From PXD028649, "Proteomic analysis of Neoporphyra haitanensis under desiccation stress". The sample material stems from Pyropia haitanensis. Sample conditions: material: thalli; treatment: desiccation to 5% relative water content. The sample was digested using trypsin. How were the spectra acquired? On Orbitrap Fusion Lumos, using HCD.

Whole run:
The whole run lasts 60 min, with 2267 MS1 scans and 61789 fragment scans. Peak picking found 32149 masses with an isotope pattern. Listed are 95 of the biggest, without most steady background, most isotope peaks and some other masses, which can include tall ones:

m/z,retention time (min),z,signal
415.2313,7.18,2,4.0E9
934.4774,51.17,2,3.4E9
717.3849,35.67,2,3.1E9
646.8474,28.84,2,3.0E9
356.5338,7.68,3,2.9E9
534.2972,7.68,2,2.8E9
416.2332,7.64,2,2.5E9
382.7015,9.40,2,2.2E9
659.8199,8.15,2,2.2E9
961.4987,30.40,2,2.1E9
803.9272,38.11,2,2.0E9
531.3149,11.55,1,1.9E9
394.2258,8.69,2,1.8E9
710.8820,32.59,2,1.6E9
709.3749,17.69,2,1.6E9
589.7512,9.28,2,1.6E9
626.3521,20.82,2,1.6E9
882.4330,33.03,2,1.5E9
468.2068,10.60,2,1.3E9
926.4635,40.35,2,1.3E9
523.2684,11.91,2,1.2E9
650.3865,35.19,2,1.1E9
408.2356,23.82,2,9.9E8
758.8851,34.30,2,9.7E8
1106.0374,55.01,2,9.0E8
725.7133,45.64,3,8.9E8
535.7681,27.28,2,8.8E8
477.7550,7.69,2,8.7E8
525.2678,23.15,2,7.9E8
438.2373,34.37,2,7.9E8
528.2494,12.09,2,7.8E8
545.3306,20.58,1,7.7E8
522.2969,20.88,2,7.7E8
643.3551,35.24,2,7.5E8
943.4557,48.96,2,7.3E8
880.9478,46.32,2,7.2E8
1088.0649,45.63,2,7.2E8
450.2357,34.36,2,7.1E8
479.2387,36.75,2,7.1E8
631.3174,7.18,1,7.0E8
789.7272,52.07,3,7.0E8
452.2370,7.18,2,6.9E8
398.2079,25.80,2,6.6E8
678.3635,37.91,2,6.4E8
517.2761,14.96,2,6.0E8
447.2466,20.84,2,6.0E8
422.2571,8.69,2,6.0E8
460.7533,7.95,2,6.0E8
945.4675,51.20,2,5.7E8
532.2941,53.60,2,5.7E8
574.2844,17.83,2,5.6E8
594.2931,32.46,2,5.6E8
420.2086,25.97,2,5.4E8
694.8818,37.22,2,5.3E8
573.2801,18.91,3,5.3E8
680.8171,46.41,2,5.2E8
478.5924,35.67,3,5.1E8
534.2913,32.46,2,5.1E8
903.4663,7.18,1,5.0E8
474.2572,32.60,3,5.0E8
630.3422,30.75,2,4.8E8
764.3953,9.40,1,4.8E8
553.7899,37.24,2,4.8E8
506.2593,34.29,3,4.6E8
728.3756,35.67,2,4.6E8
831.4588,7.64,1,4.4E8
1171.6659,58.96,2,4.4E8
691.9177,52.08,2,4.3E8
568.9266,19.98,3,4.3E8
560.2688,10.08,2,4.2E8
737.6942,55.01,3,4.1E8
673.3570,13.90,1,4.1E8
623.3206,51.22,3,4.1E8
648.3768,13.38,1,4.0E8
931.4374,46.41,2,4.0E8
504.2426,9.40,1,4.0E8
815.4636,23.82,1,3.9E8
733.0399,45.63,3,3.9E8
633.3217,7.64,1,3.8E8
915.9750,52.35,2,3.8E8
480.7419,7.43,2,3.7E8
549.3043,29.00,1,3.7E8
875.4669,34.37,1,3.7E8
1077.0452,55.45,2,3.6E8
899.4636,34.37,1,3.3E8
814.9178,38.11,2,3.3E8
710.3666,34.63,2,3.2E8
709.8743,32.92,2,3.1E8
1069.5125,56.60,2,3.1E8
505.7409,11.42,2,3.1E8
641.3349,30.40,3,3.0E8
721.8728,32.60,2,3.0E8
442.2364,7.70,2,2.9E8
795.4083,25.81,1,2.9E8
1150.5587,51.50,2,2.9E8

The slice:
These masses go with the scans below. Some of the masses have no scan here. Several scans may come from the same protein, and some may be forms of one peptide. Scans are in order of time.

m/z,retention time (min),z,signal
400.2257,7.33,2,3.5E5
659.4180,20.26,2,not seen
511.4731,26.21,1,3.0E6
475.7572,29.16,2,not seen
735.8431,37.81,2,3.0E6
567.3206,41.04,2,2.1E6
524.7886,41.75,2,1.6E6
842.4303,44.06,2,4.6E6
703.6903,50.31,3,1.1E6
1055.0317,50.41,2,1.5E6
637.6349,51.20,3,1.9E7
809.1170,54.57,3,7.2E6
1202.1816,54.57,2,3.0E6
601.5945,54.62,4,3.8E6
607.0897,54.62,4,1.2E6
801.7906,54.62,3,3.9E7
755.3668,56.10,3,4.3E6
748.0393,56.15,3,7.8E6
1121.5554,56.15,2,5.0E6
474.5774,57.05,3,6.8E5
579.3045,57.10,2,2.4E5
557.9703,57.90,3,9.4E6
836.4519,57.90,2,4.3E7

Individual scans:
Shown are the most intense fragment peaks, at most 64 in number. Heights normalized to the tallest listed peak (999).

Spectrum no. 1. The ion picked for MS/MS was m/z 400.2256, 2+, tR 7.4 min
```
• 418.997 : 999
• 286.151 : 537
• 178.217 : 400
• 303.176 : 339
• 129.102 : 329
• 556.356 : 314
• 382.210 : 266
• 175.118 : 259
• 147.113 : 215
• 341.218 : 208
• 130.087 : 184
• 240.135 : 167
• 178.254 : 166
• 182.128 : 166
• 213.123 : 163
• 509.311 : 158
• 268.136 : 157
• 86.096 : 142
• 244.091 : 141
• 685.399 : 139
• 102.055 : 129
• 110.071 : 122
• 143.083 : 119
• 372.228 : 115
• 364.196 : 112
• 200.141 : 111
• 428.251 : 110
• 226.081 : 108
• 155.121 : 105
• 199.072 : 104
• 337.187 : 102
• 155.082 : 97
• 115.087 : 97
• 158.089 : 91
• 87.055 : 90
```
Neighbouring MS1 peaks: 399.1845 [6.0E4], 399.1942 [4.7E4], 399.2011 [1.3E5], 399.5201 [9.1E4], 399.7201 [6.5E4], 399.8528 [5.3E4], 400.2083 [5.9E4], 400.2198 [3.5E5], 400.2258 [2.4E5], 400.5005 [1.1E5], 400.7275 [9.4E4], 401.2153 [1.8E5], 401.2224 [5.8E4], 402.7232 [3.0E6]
First choice: no confident match

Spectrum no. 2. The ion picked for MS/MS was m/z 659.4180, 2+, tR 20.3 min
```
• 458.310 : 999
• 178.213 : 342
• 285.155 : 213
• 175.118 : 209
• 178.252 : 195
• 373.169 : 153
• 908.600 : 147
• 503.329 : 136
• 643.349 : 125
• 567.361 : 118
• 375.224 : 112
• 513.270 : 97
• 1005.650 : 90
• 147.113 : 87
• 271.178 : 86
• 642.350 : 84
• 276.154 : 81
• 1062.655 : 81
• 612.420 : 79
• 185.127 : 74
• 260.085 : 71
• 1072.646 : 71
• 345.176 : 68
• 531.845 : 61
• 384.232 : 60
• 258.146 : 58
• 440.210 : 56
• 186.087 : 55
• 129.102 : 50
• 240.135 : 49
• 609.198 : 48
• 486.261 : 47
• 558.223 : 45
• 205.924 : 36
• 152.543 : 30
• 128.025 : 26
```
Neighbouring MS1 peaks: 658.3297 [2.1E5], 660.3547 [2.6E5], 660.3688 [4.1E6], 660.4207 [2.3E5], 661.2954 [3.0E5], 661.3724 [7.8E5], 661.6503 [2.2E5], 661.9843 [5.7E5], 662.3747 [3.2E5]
First choice: LAAGPPAKPVGLVK [high, 99%]
Explained peaks: 129.102 [y1-H2O] | 147.113 [y1] | 185.127 [b2] | 503.329 [y10^2+] | 531.845 [y11^2+] | 567.361 [y12^2+] | 612.420 [y6] | 908.600 [y9] | 1005.650 [y10] | 1062.655 [y11] | 1072.646 [b12]

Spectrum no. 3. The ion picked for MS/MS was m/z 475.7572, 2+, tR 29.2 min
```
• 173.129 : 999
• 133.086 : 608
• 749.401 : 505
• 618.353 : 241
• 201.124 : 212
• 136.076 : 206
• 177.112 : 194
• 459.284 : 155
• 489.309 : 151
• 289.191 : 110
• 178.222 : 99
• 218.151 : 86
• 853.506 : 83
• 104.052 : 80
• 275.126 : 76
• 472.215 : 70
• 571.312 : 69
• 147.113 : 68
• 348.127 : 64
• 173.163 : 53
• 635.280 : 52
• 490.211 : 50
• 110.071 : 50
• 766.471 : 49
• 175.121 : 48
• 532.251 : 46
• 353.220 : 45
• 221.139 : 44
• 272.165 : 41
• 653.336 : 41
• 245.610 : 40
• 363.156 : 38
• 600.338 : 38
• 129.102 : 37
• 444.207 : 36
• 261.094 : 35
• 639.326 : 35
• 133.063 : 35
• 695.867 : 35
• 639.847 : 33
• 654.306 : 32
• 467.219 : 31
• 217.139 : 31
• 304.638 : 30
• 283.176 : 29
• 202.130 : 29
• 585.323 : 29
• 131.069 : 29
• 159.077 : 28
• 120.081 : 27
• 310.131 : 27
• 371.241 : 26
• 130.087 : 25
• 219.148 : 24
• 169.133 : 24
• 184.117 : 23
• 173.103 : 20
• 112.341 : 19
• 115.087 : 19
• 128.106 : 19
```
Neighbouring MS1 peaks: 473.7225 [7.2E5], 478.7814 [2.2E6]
First choice: SLMESLAAK picked at isotope +1 [high, 99%]
Explained peaks: 104.052 [imm. M] | 129.102 [y1-H2O] | 130.087 [y1-NH3] | 147.113 [y1] | 173.129 [a2] | 201.124 [b2] | 202.130 [b2 iso1] | 218.151 [y2] | 261.094 [int ME] | 272.165 [y3-NH3] | 289.191 [y3] | 348.127 [int MES] | 489.309 [y5] | 600.338 [y6-H2O] | 618.353 [y6] | 749.401 [y7]

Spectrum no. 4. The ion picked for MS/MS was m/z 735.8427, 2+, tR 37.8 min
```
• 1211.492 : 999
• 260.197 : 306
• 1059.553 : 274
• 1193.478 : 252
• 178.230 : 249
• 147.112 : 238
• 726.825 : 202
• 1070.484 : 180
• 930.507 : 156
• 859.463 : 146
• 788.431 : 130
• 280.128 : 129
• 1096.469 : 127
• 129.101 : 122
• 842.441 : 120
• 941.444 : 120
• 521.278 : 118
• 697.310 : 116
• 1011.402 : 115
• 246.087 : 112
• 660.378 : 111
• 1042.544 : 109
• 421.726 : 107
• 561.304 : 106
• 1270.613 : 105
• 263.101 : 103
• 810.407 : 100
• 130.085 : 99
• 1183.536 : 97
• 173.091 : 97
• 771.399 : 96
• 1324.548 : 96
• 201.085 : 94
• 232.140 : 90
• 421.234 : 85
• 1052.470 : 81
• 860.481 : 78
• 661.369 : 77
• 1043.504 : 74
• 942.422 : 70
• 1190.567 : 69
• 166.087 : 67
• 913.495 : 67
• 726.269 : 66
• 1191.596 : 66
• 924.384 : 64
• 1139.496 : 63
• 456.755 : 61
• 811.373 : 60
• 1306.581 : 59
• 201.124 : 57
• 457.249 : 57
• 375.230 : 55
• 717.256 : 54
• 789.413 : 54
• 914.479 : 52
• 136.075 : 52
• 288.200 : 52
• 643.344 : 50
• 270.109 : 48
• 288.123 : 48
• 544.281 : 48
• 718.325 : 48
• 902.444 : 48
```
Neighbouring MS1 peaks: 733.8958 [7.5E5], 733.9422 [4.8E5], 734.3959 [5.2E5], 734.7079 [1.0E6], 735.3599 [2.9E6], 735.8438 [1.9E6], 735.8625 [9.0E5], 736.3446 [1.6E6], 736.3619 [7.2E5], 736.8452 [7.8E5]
First choice: EASLEMLGQDDIK + a sodium ion in place of a proton (+21.982 Da) (site open) [fairly high, 90%]
Explained peaks: 129.101 [y1-H2O] | 130.085 [y1-NH3] | 147.112 [y1] | 173.091 [a2] | 201.085 [b2] | 201.124 [int SL] | 260.197 [y2] | 270.109 [b3-H2O] | 288.123 [b3] | 375.230 [y3] | 697.310 [y6] | 726.825 [precursor-H2O^2+] | 810.407 [y7] | 941.444 [y8] | 942.422 [b9-NH3] | 1052.470 [y9-H2O] | 1070.484 [y9] | 1096.469 [b10] | 1193.478 [b11-H2O] | 1211.492 [b11] | 1270.613 [y11] | 1306.581 [b12-H2O] | 1324.548 [b12]

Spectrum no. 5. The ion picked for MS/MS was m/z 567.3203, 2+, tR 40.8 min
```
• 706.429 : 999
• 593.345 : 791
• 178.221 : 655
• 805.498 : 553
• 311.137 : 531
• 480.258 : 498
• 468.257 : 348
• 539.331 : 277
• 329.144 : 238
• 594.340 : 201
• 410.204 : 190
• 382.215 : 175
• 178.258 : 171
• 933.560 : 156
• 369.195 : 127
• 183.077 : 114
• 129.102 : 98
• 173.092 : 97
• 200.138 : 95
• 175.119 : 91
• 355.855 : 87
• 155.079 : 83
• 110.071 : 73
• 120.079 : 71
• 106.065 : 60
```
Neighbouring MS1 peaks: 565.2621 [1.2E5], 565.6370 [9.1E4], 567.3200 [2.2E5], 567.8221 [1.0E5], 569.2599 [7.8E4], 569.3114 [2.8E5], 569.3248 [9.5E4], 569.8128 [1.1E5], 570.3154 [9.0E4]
First choice: EAQVLLFASR [high, 99%]
Explained peaks: 120.079 [imm. F] | 173.092 [a2] | 175.119 [y1] | 183.077 [b2-H2O] | 311.137 [b3-H2O] | 329.144 [b3] | 410.204 [b4-H2O] | 480.258 [y4] | 593.345 [y5] | 706.429 [y6] | 805.498 [y7] | 933.560 [y8]

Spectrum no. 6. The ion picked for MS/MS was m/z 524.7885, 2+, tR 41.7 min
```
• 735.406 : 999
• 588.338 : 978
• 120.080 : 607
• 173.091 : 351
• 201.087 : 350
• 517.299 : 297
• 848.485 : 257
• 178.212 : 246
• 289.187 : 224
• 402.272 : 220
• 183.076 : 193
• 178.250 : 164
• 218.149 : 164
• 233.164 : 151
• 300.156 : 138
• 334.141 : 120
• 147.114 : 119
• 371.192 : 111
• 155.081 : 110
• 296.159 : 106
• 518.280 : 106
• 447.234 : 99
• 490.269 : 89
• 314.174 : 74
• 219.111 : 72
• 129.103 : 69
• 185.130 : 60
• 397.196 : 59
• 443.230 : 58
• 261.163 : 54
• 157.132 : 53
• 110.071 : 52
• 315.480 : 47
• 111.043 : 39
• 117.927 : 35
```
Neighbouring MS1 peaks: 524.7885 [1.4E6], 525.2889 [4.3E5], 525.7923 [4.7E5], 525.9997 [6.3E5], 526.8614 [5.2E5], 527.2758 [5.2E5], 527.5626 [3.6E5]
First choice: EALFADLAAK [high, 99%]
Explained peaks: 120.080 [imm. F] | 129.103 [y1-H2O] | 147.114 [y1] | 157.132 [int AL-CO] | 173.091 [a2] | 183.076 [b2-H2O] | 185.130 [int AL] | 201.087 [b2] | 218.149 [y2] | 219.111 [int FA] | 289.187 [y3] | 296.159 [b3-H2O] | 300.156 [int ADL] | 314.174 [b3] | 334.141 [int FAD] | 371.192 [int ADLA] | 402.272 [y4] | 443.230 [b4-H2O] | 517.299 [y5] | 588.338 [y6] | 735.406 [y7] | 848.485 [y8]

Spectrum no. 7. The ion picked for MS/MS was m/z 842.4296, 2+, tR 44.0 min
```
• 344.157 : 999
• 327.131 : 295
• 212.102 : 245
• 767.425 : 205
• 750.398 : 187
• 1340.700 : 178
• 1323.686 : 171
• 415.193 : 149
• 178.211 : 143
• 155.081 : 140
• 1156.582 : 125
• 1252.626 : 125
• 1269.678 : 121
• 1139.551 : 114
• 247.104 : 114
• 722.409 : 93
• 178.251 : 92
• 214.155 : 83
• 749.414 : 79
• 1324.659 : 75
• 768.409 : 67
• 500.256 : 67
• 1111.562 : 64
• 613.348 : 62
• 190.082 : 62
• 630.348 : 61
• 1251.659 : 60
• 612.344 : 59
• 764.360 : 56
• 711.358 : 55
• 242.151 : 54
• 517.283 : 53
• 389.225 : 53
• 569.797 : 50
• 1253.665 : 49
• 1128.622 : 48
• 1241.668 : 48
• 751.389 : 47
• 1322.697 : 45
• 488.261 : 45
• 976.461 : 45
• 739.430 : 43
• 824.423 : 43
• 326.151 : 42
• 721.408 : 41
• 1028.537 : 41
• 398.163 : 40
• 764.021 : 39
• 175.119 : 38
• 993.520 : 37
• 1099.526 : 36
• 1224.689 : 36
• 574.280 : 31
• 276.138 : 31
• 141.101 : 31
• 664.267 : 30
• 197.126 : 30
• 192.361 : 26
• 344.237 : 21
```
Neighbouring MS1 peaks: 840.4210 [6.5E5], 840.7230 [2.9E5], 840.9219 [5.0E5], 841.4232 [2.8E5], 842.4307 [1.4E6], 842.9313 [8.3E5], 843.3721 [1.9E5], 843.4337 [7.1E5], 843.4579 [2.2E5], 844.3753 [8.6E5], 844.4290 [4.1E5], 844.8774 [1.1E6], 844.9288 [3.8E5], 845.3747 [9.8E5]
First choice: QIFQLHPEYIAPGGN [high, 99%]
Explained peaks: 155.081 [int PG] | 190.082 [y2] | 212.102 [int PGG] | 214.155 [a2] | 242.151 [b2] | 247.104 [y3] | 276.138 [int FQ] | 327.131 [y4-NH3] | 344.157 [y4] | 389.225 [b3] | 398.163 [y5-NH3] | 415.193 [y5] | 488.261 [b8-H2O^2+] | 500.256 [b4-NH3] | 517.283 [b4] | 569.797 [b9-H2O^2+] | 612.344 [b5-H2O] | 739.430 [a6] | 749.414 [b6-H2O] | 750.398 [b6-NH3] | 767.425 [b6] | 993.520 [b8] | 1139.551 [b9-NH3] | 1156.582 [b9] | 1241.668 [a10] | 1251.659 [b10-H2O] | 1252.626 [b10-NH3] | 1269.678 [b10] | 1322.697 [b11-H2O] | 1323.686 [b11-NH3] | 1340.700 [b11]

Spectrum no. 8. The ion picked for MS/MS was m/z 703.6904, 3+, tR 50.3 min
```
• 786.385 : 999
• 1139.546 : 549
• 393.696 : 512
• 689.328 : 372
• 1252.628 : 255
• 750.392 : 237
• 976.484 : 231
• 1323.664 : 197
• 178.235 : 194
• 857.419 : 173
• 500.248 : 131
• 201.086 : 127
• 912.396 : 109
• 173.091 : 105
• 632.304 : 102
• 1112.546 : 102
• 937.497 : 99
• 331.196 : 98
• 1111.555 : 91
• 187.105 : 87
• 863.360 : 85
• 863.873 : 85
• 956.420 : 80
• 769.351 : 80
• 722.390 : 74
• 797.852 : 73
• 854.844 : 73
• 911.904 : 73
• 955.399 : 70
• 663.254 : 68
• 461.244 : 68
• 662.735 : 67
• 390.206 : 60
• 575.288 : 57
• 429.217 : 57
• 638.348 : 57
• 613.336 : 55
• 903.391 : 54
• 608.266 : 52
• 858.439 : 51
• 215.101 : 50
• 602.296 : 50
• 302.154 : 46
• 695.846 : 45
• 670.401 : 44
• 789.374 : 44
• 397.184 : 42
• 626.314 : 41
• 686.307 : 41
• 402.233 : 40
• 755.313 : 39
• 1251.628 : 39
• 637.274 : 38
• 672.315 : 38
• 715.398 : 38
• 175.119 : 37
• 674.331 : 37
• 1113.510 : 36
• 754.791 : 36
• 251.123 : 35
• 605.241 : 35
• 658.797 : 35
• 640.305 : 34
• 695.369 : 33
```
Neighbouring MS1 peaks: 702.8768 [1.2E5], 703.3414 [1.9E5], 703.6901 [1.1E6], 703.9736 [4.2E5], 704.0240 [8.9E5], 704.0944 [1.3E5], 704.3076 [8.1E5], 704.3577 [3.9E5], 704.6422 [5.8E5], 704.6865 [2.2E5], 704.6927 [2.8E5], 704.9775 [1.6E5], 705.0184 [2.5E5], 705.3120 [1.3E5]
First choice: [Gln->pyro-Glu]-QIFQLHPEYIAPGGNAAGSR [high, 99%]
Explained peaks: 175.119 [y1] | 390.206 [y4] | 393.696 [y9^2+] | 397.184 [int PGGNA] | 429.217 [y10^2+] | 461.244 [y5] | 500.248 [b4] | 575.288 [y6] | 613.336 [b5] | 632.304 [y7] | 689.328 [y8] | 722.390 [a6] | 750.392 [b6] | 769.351 [y9-NH3] | 786.385 [y9] | 857.419 [y10] | 976.484 [b8] | 1111.555 [a9] | 1139.546 [b9] | 1252.628 [b10] | 1323.664 [b11]

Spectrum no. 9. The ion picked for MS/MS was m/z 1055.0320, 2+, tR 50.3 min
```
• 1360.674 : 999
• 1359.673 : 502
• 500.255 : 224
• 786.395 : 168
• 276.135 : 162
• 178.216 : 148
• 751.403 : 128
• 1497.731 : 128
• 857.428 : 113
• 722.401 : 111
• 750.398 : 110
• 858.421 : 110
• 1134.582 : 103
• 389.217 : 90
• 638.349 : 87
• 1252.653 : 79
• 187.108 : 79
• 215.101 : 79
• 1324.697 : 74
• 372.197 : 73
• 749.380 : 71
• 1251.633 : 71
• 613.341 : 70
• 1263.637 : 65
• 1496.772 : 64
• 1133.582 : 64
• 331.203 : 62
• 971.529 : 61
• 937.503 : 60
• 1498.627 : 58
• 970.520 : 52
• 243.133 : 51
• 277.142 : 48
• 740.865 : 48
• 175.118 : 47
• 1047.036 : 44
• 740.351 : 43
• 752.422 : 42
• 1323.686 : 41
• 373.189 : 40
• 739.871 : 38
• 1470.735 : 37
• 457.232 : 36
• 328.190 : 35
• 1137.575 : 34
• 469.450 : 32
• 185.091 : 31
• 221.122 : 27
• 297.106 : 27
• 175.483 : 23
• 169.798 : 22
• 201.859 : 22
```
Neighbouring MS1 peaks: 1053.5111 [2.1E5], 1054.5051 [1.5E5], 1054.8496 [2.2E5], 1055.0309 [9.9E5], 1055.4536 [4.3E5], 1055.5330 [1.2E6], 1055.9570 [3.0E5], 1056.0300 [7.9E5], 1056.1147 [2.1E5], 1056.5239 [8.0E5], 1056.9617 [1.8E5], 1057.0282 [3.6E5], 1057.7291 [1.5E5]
Same neutral mass as scan 8, in a different charge state and at about the same time. Shared peaks include that scan's b4, b5, b6, b10, b11, y1, y9 and y10.
First choice: [Gln->pyro-Glu]-QIFQLHPEYIAPGGNAAGSR [fairly high, 90%]
Explained peaks: 175.118 [y1] | 372.197 [b3] | 373.189 [y4-NH3] | 500.255 [b4] | 613.341 [b5] | 722.401 [a6] | 739.871 [y15-H2O^2+] | 740.351 [y15-NH3^2+] | 750.398 [b6] | 786.395 [y9] | 857.428 [y10] | 970.520 [y11] | 971.529 [y11 iso1] | 1133.582 [y12] | 1252.653 [b10] | 1323.686 [b11] | 1359.673 [y14]

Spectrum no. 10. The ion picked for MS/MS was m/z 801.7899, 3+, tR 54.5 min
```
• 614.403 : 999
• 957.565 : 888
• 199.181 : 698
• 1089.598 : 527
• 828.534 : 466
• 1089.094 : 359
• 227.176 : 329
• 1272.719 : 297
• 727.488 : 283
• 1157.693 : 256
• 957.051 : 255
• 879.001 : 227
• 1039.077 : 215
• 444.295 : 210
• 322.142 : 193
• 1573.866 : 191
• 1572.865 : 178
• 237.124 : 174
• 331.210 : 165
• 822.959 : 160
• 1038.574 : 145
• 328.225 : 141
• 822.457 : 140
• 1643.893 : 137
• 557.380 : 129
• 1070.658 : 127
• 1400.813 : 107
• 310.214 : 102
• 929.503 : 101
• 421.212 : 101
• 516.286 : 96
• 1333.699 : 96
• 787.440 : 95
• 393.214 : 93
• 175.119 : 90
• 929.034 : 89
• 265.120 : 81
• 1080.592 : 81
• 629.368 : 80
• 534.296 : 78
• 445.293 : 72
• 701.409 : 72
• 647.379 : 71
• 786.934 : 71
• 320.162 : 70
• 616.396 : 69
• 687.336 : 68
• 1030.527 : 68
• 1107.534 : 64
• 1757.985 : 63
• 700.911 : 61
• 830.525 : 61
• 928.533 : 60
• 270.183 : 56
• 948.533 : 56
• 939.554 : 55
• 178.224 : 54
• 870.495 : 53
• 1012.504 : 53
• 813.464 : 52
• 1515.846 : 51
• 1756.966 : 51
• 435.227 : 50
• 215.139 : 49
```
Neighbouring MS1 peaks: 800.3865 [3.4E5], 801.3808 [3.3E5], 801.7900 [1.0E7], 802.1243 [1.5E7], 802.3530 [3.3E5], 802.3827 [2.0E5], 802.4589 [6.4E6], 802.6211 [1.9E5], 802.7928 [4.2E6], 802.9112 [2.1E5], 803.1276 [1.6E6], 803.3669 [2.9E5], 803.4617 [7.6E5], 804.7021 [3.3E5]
First choice: LITYGVLAGDKDSIETIGIIGVR [high, 99%]
Explained peaks: 175.119 [y1] | 199.181 [a2] | 215.139 [int IT] | 227.176 [b2] | 237.124 [int TY-CO] | 265.120 [int TY] | 270.183 [int GVL] | 310.214 [b3-H2O] | 320.162 [int YGV] | 322.142 [int TYG] | 328.225 [b3] | 331.210 [y3] | 421.212 [int TYGV] | 435.227 [int ITYG] | 444.295 [y4] | 557.380 [y5] | 614.403 [y6] | 629.368 [b6-H2O] | 647.379 [b6] | 700.911 [y13^2+] | 701.409 [y13^2+ iso1] | 727.488 [y7] | 786.934 [y15^2+] | 787.440 [y15^2+ iso1] | 822.457 [y16^2+] | 822.959 [y16^2+ iso1] | 828.534 [y8] | 879.001 [y17^2+] | 928.533 [y18^2+] | 929.034 [y18^2+ iso1] | 939.554 [y9-H2O] | 948.533 [y19-NH3^2+] | 957.051 [y19^2+] | 957.565 [y9] | 1038.574 [y20^2+] | 1039.077 [y20^2+ iso1] | 1070.658 [y10] | 1080.592 [y21-NH3^2+] | 1089.094 [y21^2+] | 1089.598 [y21^2+ iso1] | 1157.693 [y11] | 1272.719 [y12] | 1333.699 [b13] | 1400.813 [y13] | 1515.846 [y14] | 1572.865 [y15] | 1573.866 [y15 iso1] | 1643.893 [y16] | 1756.966 [y17]

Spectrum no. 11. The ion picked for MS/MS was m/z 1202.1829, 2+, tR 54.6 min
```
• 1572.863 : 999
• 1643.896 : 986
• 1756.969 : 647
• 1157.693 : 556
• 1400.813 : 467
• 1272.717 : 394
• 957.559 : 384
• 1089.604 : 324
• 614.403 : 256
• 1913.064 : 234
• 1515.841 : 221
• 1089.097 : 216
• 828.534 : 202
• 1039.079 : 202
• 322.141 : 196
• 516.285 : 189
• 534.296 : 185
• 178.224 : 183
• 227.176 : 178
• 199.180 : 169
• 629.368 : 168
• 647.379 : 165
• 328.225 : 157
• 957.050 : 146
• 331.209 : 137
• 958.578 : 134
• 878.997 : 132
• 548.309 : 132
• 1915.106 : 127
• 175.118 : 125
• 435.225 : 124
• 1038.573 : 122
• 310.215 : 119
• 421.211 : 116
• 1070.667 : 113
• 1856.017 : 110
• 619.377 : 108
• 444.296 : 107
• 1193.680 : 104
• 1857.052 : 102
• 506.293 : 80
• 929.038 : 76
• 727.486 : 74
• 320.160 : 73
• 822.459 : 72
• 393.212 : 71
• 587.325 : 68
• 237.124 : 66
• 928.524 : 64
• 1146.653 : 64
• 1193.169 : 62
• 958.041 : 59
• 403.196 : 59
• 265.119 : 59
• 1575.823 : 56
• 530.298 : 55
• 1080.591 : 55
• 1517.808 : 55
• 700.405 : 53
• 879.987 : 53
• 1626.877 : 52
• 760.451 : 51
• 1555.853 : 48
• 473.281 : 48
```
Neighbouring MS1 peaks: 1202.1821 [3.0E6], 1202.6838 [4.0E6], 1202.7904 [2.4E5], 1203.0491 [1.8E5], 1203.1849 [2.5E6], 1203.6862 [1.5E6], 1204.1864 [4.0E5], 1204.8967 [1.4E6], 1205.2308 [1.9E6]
The same neutral mass as scan 10, in a different charge state and at about the same time. Shared peaks include scan 10's y16, y16^2+, y17, y17^2+, y18^2+, y19^2+, y20^2+ and y21^2+.
First choice: LITYGVLAGDKDSIETIGIIGVR [high, 99%]
Explained peaks: 175.118 [y1] | 199.180 [a2] | 227.176 [b2] | 237.124 [int TY-CO] | 265.119 [int TY] | 310.215 [b3-H2O] | 320.160 [int YGV] | 322.141 [int TYG] | 328.225 [b3] | 331.209 [y3] | 421.211 [int TYGV] | 435.225 [int ITYG] | 444.296 [y4] | 473.281 [b4-H2O] | 530.298 [b5-H2O] | 548.309 [b5] | 614.403 [y6] | 629.368 [b6-H2O] | 647.379 [b6] | 727.486 [y7] | 760.451 [b7] | 822.459 [y16^2+] | 828.534 [y8] | 878.997 [y17^2+] | 928.524 [y18^2+] | 957.050 [y19^2+] | 957.559 [y9] | 1038.573 [y20^2+] | 1039.079 [y20^2+ iso1] | 1070.667 [y10] | 1080.591 [y21-NH3^2+] | 1089.097 [y21^2+] | 1089.604 [y21^2+ iso1] | 1157.693 [y11] | 1193.169 [precursor-H2O^2+] | 1193.680 [precursor-NH3^2+] | 1272.717 [y12] | 1400.813 [y13] | 1515.841 [y14] | 1555.853 [y15-NH3] | 1572.863 [y15] | 1575.823 [b15] | 1626.877 [y16-NH3] | 1643.896 [y16] | 1756.969 [y17] | 1913.064 [y19]

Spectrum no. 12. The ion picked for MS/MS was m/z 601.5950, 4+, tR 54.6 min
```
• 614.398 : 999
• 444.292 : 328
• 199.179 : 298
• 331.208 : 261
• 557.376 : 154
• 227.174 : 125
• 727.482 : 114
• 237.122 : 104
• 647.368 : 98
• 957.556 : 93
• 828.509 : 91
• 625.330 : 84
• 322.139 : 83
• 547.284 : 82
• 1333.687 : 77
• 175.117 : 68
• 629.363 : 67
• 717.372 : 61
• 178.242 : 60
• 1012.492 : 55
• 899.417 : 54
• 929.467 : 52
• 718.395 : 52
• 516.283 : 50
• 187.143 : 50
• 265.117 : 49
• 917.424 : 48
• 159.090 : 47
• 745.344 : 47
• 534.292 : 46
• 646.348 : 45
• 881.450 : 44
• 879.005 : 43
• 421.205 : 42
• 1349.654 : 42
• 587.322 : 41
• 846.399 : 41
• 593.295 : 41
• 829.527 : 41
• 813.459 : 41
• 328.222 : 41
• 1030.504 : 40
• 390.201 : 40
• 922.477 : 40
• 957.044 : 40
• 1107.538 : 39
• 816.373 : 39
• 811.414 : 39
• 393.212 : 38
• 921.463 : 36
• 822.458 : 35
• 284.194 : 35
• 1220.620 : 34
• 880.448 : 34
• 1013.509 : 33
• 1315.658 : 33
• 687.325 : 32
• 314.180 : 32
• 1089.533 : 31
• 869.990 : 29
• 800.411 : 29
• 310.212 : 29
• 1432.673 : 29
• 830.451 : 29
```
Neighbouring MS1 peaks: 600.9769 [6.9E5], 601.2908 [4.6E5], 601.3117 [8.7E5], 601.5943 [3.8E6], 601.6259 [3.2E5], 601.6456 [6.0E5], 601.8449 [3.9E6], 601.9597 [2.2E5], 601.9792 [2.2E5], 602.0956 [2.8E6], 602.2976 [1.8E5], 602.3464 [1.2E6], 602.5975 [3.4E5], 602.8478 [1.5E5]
The same neutral mass as scan 11, at another charge and at about the same time. Shared peaks include scan 11's y3, y4, y6, y7, y9, y16^2+, y17^2+ and y19^2+.
First choice: LITYGVLAGDKDSIETIGIIGVR [high, 99%]
Explained peaks: 175.117 [y1] | 199.179 [a2] | 227.174 [b2] | 237.122 [int TY-CO] | 265.117 [int TY] | 284.194 [int VLA] | 310.212 [b3-H2O] | 314.180 [y3-NH3] | 322.139 [int TYG] | 328.222 [b3] | 331.208 [y3] | 421.205 [int TYGV] | 444.292 [y4] | 557.376 [y5] | 614.398 [y6] | 629.363 [b6-H2O] | 647.368 [b6] | 727.482 [y7] | 813.459 [y16-H2O^2+] | 822.458 [y16^2+] | 869.990 [y17-H2O^2+] | 879.005 [y17^2+] | 957.044 [y19^2+] | 957.556 [y9] | 1333.687 [b13]

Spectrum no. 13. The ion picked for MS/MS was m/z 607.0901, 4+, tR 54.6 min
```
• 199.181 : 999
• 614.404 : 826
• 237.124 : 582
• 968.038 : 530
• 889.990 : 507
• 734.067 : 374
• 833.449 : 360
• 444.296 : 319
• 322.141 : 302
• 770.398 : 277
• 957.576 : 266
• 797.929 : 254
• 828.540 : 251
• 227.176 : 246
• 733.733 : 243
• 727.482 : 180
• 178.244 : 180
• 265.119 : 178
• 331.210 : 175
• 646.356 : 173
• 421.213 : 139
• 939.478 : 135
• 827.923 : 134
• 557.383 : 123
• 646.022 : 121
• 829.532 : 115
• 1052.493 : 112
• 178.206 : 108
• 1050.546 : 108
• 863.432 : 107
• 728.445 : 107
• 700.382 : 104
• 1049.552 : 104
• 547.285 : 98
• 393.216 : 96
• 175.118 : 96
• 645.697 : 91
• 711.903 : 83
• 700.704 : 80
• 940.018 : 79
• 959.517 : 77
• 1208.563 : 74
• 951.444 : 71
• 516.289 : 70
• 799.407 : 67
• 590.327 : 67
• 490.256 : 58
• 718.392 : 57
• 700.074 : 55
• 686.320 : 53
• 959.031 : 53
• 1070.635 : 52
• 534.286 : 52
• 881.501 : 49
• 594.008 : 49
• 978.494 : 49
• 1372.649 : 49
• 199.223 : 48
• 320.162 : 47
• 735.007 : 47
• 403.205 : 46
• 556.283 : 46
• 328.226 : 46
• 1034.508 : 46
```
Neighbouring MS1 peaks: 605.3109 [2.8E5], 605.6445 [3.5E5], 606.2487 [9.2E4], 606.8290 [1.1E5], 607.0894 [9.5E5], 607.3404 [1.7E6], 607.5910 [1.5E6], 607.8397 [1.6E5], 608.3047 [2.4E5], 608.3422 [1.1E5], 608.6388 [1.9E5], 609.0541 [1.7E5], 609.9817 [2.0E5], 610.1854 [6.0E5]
Compared with scan 11, this peptide measures about 21.98 Da heavier. Recurring here: scan 11's b3, y1, y3, y4, y6, y7, y8 and y9. Shifted by that mass, divided by the ion's charge: scan 11's y16^2+ to 833.449, y17^2+ to 889.990, y19^2+ to 968.038, y20^2+ to 1049.552.
First choice: LITYGVLAGDKDSIETIGIIGVR plus a sodium ion in place of a proton (+21.982 Da), site not determined [fairly high, 90%]
Explained peaks: 175.118 [y1] | 199.181 [a2] | 227.176 [b2] | 237.124 [int TY-CO] | 265.119 [int TY] | 320.162 [int YGV] | 322.141 [int TYG] | 328.226 [b3] | 331.210 [y3] | 421.213 [int TYGV] | 444.296 [y4] | 557.383 [y5] | 614.404 [y6] | 645.697 [y19^3+] | 711.903 [y13^2+] | 727.482 [y7] | 733.733 [y21^3+] | 734.067 [y21^3+ iso1] | 797.929 [y15^2+] | 799.407 [b15^2+] | 828.540 [y8] | 833.449 [y16^2+] | 889.990 [y17^2+] | 957.576 [y9] | 959.031 [y19-H2O^2+] | 959.517 [y19-NH3^2+] | 968.038 [y19^2+] | 1049.552 [y20^2+]

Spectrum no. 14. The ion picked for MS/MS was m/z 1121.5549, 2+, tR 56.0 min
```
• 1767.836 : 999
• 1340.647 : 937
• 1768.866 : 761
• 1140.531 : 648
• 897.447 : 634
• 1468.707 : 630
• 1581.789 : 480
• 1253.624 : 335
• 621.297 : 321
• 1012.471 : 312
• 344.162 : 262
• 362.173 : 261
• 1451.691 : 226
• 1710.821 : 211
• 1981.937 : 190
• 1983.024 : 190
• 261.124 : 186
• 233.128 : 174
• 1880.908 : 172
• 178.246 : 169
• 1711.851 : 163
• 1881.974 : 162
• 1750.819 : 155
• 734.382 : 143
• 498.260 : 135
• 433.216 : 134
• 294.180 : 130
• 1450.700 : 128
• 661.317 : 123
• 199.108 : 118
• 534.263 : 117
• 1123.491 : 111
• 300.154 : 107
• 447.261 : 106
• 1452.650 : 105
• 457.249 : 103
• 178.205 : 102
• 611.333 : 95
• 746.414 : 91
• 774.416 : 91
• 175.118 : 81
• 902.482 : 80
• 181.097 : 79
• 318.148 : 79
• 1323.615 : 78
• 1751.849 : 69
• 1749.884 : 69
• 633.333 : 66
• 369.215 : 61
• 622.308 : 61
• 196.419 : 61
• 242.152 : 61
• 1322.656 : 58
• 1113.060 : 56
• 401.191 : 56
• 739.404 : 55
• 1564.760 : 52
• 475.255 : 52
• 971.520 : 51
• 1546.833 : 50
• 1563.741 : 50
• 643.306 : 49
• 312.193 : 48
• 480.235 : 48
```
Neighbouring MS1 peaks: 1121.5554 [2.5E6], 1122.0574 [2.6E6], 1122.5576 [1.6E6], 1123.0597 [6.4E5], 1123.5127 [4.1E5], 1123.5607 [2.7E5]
First choice: YPTIGELQSIQDYLSTGSNR [high, 99%]
Explained peaks: 175.118 [y1] | 181.097 [int PT-H2O] | 199.108 [int PT] | 233.128 [a2] | 242.152 [int LQ] | 261.124 [b2] | 294.180 [int PTI-H2O] | 300.154 [int IGE] | 312.193 [int PTI] | 344.162 [b3-H2O] | 362.173 [b3] | 369.215 [int PTIG] | 433.216 [y4] | 447.261 [a4] | 457.249 [b4-H2O] | 475.255 [b4] | 498.260 [int PTIGE] | 534.263 [y5] | 621.297 [y6] | 643.306 [b6-H2O] | 661.317 [b6] | 734.382 [y7] | 746.414 [a7] | 774.416 [b7] | 897.447 [y8] | 1012.471 [y9] | 1123.491 [y10-NH3] | 1140.531 [y10] | 1253.624 [y11] | 1323.615 [y12-NH3] | 1340.647 [y12] | 1450.700 [y13-H2O] | 1451.691 [y13-NH3] | 1468.707 [y13] | 1564.760 [y14-NH3] | 1581.789 [y14] | 1710.821 [y15] | 1750.819 [y16-NH3] | 1767.836 [y16]

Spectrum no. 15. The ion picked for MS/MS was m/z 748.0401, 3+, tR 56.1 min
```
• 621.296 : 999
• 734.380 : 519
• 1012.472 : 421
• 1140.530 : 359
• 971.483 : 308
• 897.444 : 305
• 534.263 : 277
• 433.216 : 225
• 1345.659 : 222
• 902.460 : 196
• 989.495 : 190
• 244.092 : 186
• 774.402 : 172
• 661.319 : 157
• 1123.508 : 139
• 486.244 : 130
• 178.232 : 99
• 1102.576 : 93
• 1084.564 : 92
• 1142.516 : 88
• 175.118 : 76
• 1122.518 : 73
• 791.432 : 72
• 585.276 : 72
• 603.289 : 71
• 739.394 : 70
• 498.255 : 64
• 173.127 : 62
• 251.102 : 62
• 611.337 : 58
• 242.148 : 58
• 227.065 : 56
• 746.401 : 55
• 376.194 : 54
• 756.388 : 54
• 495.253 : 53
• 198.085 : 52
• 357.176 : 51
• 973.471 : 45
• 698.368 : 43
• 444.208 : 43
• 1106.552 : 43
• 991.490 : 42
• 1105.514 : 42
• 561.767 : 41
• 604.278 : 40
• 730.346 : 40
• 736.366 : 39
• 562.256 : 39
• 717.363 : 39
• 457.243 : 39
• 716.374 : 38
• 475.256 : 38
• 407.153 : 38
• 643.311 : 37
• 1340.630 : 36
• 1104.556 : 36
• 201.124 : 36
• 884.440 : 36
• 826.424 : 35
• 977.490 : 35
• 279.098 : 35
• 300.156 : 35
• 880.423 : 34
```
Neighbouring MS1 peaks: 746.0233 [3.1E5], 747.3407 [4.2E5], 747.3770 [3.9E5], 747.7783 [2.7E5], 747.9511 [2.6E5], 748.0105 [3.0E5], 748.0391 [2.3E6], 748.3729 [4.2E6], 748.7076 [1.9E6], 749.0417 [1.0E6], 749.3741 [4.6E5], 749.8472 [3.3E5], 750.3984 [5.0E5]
The same neutral mass as scan 14, in a different charge state and at about the same time. Shared peaks include scan 14's y1, y4, y5, y6, y7, y8, y9 and y10.
First choice: YPTIGELQSIQDYLSTGSNR [high, 99%]
Explained peaks: 173.127 [int SI-CO] | 175.118 [y1] | 201.124 [int SI] | 242.148 [int LQ] | 244.092 [int QD] | 251.102 [int DY-CO] | 279.098 [int DY] | 300.156 [int IGE] | 357.176 [int IQD] | 376.194 [y3] | 407.153 [int QDY] | 433.216 [y4] | 444.208 [int SIQD] | 457.243 [b4-H2O] | 475.256 [b4] | 498.255 [int PTIGE] | 534.263 [y5] | 561.767 [y10-H2O^2+] | 562.256 [y10-NH3^2+] | 603.289 [y6-H2O] | 611.337 [int PTIGEL] | 621.296 [y6] | 643.311 [b6-H2O] | 661.319 [b6] | 716.374 [y7-H2O] | 734.380 [y7] | 756.388 [b7-H2O] | 774.402 [b7] | 880.423 [y8-NH3] | 897.444 [y8] | 902.460 [b8] | 971.483 [b9-H2O] | 989.495 [b9] | 991.490 [y18^2+] | 1012.472 [y9] | 1084.564 [b10-H2O] | 1102.576 [b10] | 1122.518 [y10-H2O] | 1123.508 [y10-NH3] | 1140.530 [y10] | 1345.659 [b12]

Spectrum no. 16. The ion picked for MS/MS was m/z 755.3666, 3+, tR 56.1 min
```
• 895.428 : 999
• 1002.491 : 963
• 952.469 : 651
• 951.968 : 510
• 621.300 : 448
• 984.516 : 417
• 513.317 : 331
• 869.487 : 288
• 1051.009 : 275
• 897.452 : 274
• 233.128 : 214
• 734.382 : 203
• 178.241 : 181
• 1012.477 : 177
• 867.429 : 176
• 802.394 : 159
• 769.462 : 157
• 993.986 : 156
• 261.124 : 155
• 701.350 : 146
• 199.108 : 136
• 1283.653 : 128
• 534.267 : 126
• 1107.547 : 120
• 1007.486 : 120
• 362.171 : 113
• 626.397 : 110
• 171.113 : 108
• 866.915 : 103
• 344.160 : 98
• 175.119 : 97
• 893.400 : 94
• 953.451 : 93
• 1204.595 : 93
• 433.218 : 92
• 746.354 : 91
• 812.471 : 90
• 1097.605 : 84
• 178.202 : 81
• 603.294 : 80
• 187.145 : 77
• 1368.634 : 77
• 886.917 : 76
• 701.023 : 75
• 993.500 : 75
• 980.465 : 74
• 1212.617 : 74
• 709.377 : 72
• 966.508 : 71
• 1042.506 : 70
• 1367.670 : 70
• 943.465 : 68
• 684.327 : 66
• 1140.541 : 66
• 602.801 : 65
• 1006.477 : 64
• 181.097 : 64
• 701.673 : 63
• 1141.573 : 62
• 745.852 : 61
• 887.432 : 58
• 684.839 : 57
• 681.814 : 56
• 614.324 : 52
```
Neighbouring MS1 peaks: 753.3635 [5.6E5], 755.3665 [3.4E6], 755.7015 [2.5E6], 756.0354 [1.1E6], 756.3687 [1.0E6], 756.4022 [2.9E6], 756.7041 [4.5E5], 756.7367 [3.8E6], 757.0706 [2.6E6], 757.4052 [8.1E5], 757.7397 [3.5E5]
First choice: unknown

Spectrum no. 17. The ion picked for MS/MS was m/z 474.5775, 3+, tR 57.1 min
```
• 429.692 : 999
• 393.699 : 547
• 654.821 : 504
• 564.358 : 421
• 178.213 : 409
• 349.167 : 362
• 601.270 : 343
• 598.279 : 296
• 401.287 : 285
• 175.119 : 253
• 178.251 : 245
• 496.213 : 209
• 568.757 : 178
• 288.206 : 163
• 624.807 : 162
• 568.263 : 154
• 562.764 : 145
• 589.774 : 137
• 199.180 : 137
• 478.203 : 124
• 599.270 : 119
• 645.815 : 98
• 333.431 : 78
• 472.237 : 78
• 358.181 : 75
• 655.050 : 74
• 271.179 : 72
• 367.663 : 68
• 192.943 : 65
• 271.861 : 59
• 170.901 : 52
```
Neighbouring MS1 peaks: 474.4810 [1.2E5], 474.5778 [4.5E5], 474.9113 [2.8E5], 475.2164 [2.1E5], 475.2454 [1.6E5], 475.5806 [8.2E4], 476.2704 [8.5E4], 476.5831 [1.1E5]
First choice: IIAPYFDYIIR and a calcium ion in place of two protons (+37.947 Da), position not fixed by the fragments [fairly high, 90%]
Explained peaks: 175.119 [y1] | 199.180 [a2] | 271.179 [y2-NH3] | 288.206 [y2] | 401.287 [y3] | 562.764 [y8^2+] | 564.358 [y4] | 589.774 [y9-NH3^2+] | 598.279 [y9^2+] | 645.815 [y10-H2O^2+] | 654.821 [y10^2+]

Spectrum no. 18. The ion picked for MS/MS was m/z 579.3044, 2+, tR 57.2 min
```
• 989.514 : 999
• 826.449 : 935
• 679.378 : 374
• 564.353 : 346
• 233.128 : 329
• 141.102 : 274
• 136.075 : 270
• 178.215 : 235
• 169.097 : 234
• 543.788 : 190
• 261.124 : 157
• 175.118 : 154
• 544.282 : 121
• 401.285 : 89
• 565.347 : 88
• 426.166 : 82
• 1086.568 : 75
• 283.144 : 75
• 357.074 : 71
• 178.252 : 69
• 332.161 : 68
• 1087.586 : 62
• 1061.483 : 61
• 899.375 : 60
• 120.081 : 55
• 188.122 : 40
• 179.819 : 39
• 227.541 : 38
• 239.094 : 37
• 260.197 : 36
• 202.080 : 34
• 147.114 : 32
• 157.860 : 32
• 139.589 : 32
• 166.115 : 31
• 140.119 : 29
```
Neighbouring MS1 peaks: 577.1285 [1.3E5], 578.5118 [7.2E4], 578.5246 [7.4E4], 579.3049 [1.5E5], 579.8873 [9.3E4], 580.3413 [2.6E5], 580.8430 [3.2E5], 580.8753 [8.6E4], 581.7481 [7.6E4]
Against scan 17, this peptide measures about 264.12 Da lighter. Recurring here: that scan's y1, y3 and y4.
First choice: APYFDYIIR [high, 99%]
Explained peaks: 120.081 [imm. F] | 136.075 [imm. Y] | 141.102 [a2] | 169.097 [b2] | 175.118 [y1] | 233.128 [int PY-CO] | 261.124 [int PY] | 332.161 [b3] | 401.285 [y3] | 426.166 [int YFD] | 543.788 [y8^2+] | 564.353 [y4] | 679.378 [y5] | 826.449 [y6] | 989.514 [y7] | 1086.568 [y8]

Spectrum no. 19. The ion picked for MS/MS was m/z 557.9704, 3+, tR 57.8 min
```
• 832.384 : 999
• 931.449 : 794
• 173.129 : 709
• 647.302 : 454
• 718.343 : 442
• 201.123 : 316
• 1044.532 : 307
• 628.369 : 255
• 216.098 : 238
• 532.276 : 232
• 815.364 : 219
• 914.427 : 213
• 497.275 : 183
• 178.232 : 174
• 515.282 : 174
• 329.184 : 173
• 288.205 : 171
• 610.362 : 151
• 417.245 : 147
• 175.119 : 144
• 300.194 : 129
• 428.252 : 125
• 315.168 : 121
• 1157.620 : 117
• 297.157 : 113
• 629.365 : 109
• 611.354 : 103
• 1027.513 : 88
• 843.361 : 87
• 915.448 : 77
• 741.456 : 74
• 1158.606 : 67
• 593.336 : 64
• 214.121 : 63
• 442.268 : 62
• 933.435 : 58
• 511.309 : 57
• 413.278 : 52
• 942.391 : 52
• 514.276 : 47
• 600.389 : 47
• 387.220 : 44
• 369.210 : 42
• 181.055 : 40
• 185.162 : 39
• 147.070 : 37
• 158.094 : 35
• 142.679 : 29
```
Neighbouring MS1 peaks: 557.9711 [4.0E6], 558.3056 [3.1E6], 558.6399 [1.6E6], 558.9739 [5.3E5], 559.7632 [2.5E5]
First choice: SLVSQIIVNADDELR [high, 99%]
Explained peaks: 158.094 [y1-NH3] | 173.129 [a2] | 175.119 [y1] | 201.123 [b2] | 214.121 [int VN] | 216.098 [int SQ] | 288.205 [y2] | 297.157 [int VSQ-H2O] | 300.194 [b3] | 315.168 [int VSQ] | 329.184 [int SQI] | 369.210 [b4-H2O] | 387.220 [b4] | 417.245 [y3] | 428.252 [int LVSQ] | 442.268 [int SQII] | 497.275 [b5-H2O] | 515.282 [b5] | 532.276 [y4] | 610.362 [b6-H2O] | 628.369 [b6] | 647.302 [y5] | 718.343 [y6] | 741.456 [b7] | 815.364 [y7-NH3] | 832.384 [y7] | 914.427 [y8-NH3] | 931.449 [y8] | 1027.513 [y9-NH3] | 1044.532 [y9] | 1157.620 [y10]

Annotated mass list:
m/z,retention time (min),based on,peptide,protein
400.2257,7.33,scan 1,unknown,-
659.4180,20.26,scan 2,LAAGPPAKPVGLVK,Uncharacterized protein (A0ACC3C2P7)
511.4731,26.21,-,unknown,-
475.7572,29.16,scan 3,SLMESLAAK picked at isotope +1,Uncharacterized protein (A0ACC3C2P7)
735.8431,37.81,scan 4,"EASLEMLGQDDIK, carrying a sodium ion in place of a proton (+21.982 Da) at an undetermined site",apcD
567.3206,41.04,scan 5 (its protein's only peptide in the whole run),EAQVLLFASR,Uncharacterized protein (A0ACC3CGB8) (rests on one peptide)
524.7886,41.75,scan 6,EALFADLAAK,Uncharacterized protein (A0ACC3C2P7)
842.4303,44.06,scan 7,QIFQLHPEYIAPGGN,apcD
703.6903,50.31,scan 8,[Gln->pyro-Glu]-QIFQLHPEYIAPGGNAAGSR,apcD
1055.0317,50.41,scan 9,[Gln->pyro-Glu]-QIFQLHPEYIAPGGNAAGSR,apcD
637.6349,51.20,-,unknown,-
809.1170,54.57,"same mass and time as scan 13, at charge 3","LITYGVLAGDKDSIETIGIIGVR plus a sodium ion in place of a proton (+21.982 Da), site not determined",apcD
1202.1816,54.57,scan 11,LITYGVLAGDKDSIETIGIIGVR,apcD
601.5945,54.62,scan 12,LITYGVLAGDKDSIETIGIIGVR,apcD
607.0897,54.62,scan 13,"LITYGVLAGDKDSIETIGIIGVR, carrying a sodium ion in place of a proton (+21.982 Da) at an undetermined site",apcD
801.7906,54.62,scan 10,LITYGVLAGDKDSIETIGIIGVR,apcD
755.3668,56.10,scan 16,unknown,-
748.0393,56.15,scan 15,YPTIGELQSIQDYLSTGSNR,apcD
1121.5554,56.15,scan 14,YPTIGELQSIQDYLSTGSNR,apcD
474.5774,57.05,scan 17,"IIAPYFDYIIR and a calcium ion in place of two protons (+37.947 Da), position not fixed by the fragments",apcD
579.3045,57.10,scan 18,APYFDYIIR,apcD
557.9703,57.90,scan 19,SLVSQIIVNADDELR,apcD
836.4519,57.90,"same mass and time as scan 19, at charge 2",SLVSQIIVNADDELR,apcD

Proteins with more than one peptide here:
- Scans 2, 3 and 6: 3 peptides of Uncharacterized protein (I4F81_006970, A0ACC3C2P7, Pyropia yezoensis). These scans cover residues 11-33 and 87-96 of its 145 residues.
- Scans 4, 7, 8, 9, 10, 11, 12, 13, 14, 15, 17, 18 and 19: 8 peptides of Allophycocyanin gamma subunit (apcD, M9PRP6, Pyropia haitanensis). These scans cover residues 2-36, 57-76, 91-113 and 135-158 of its 161 residues.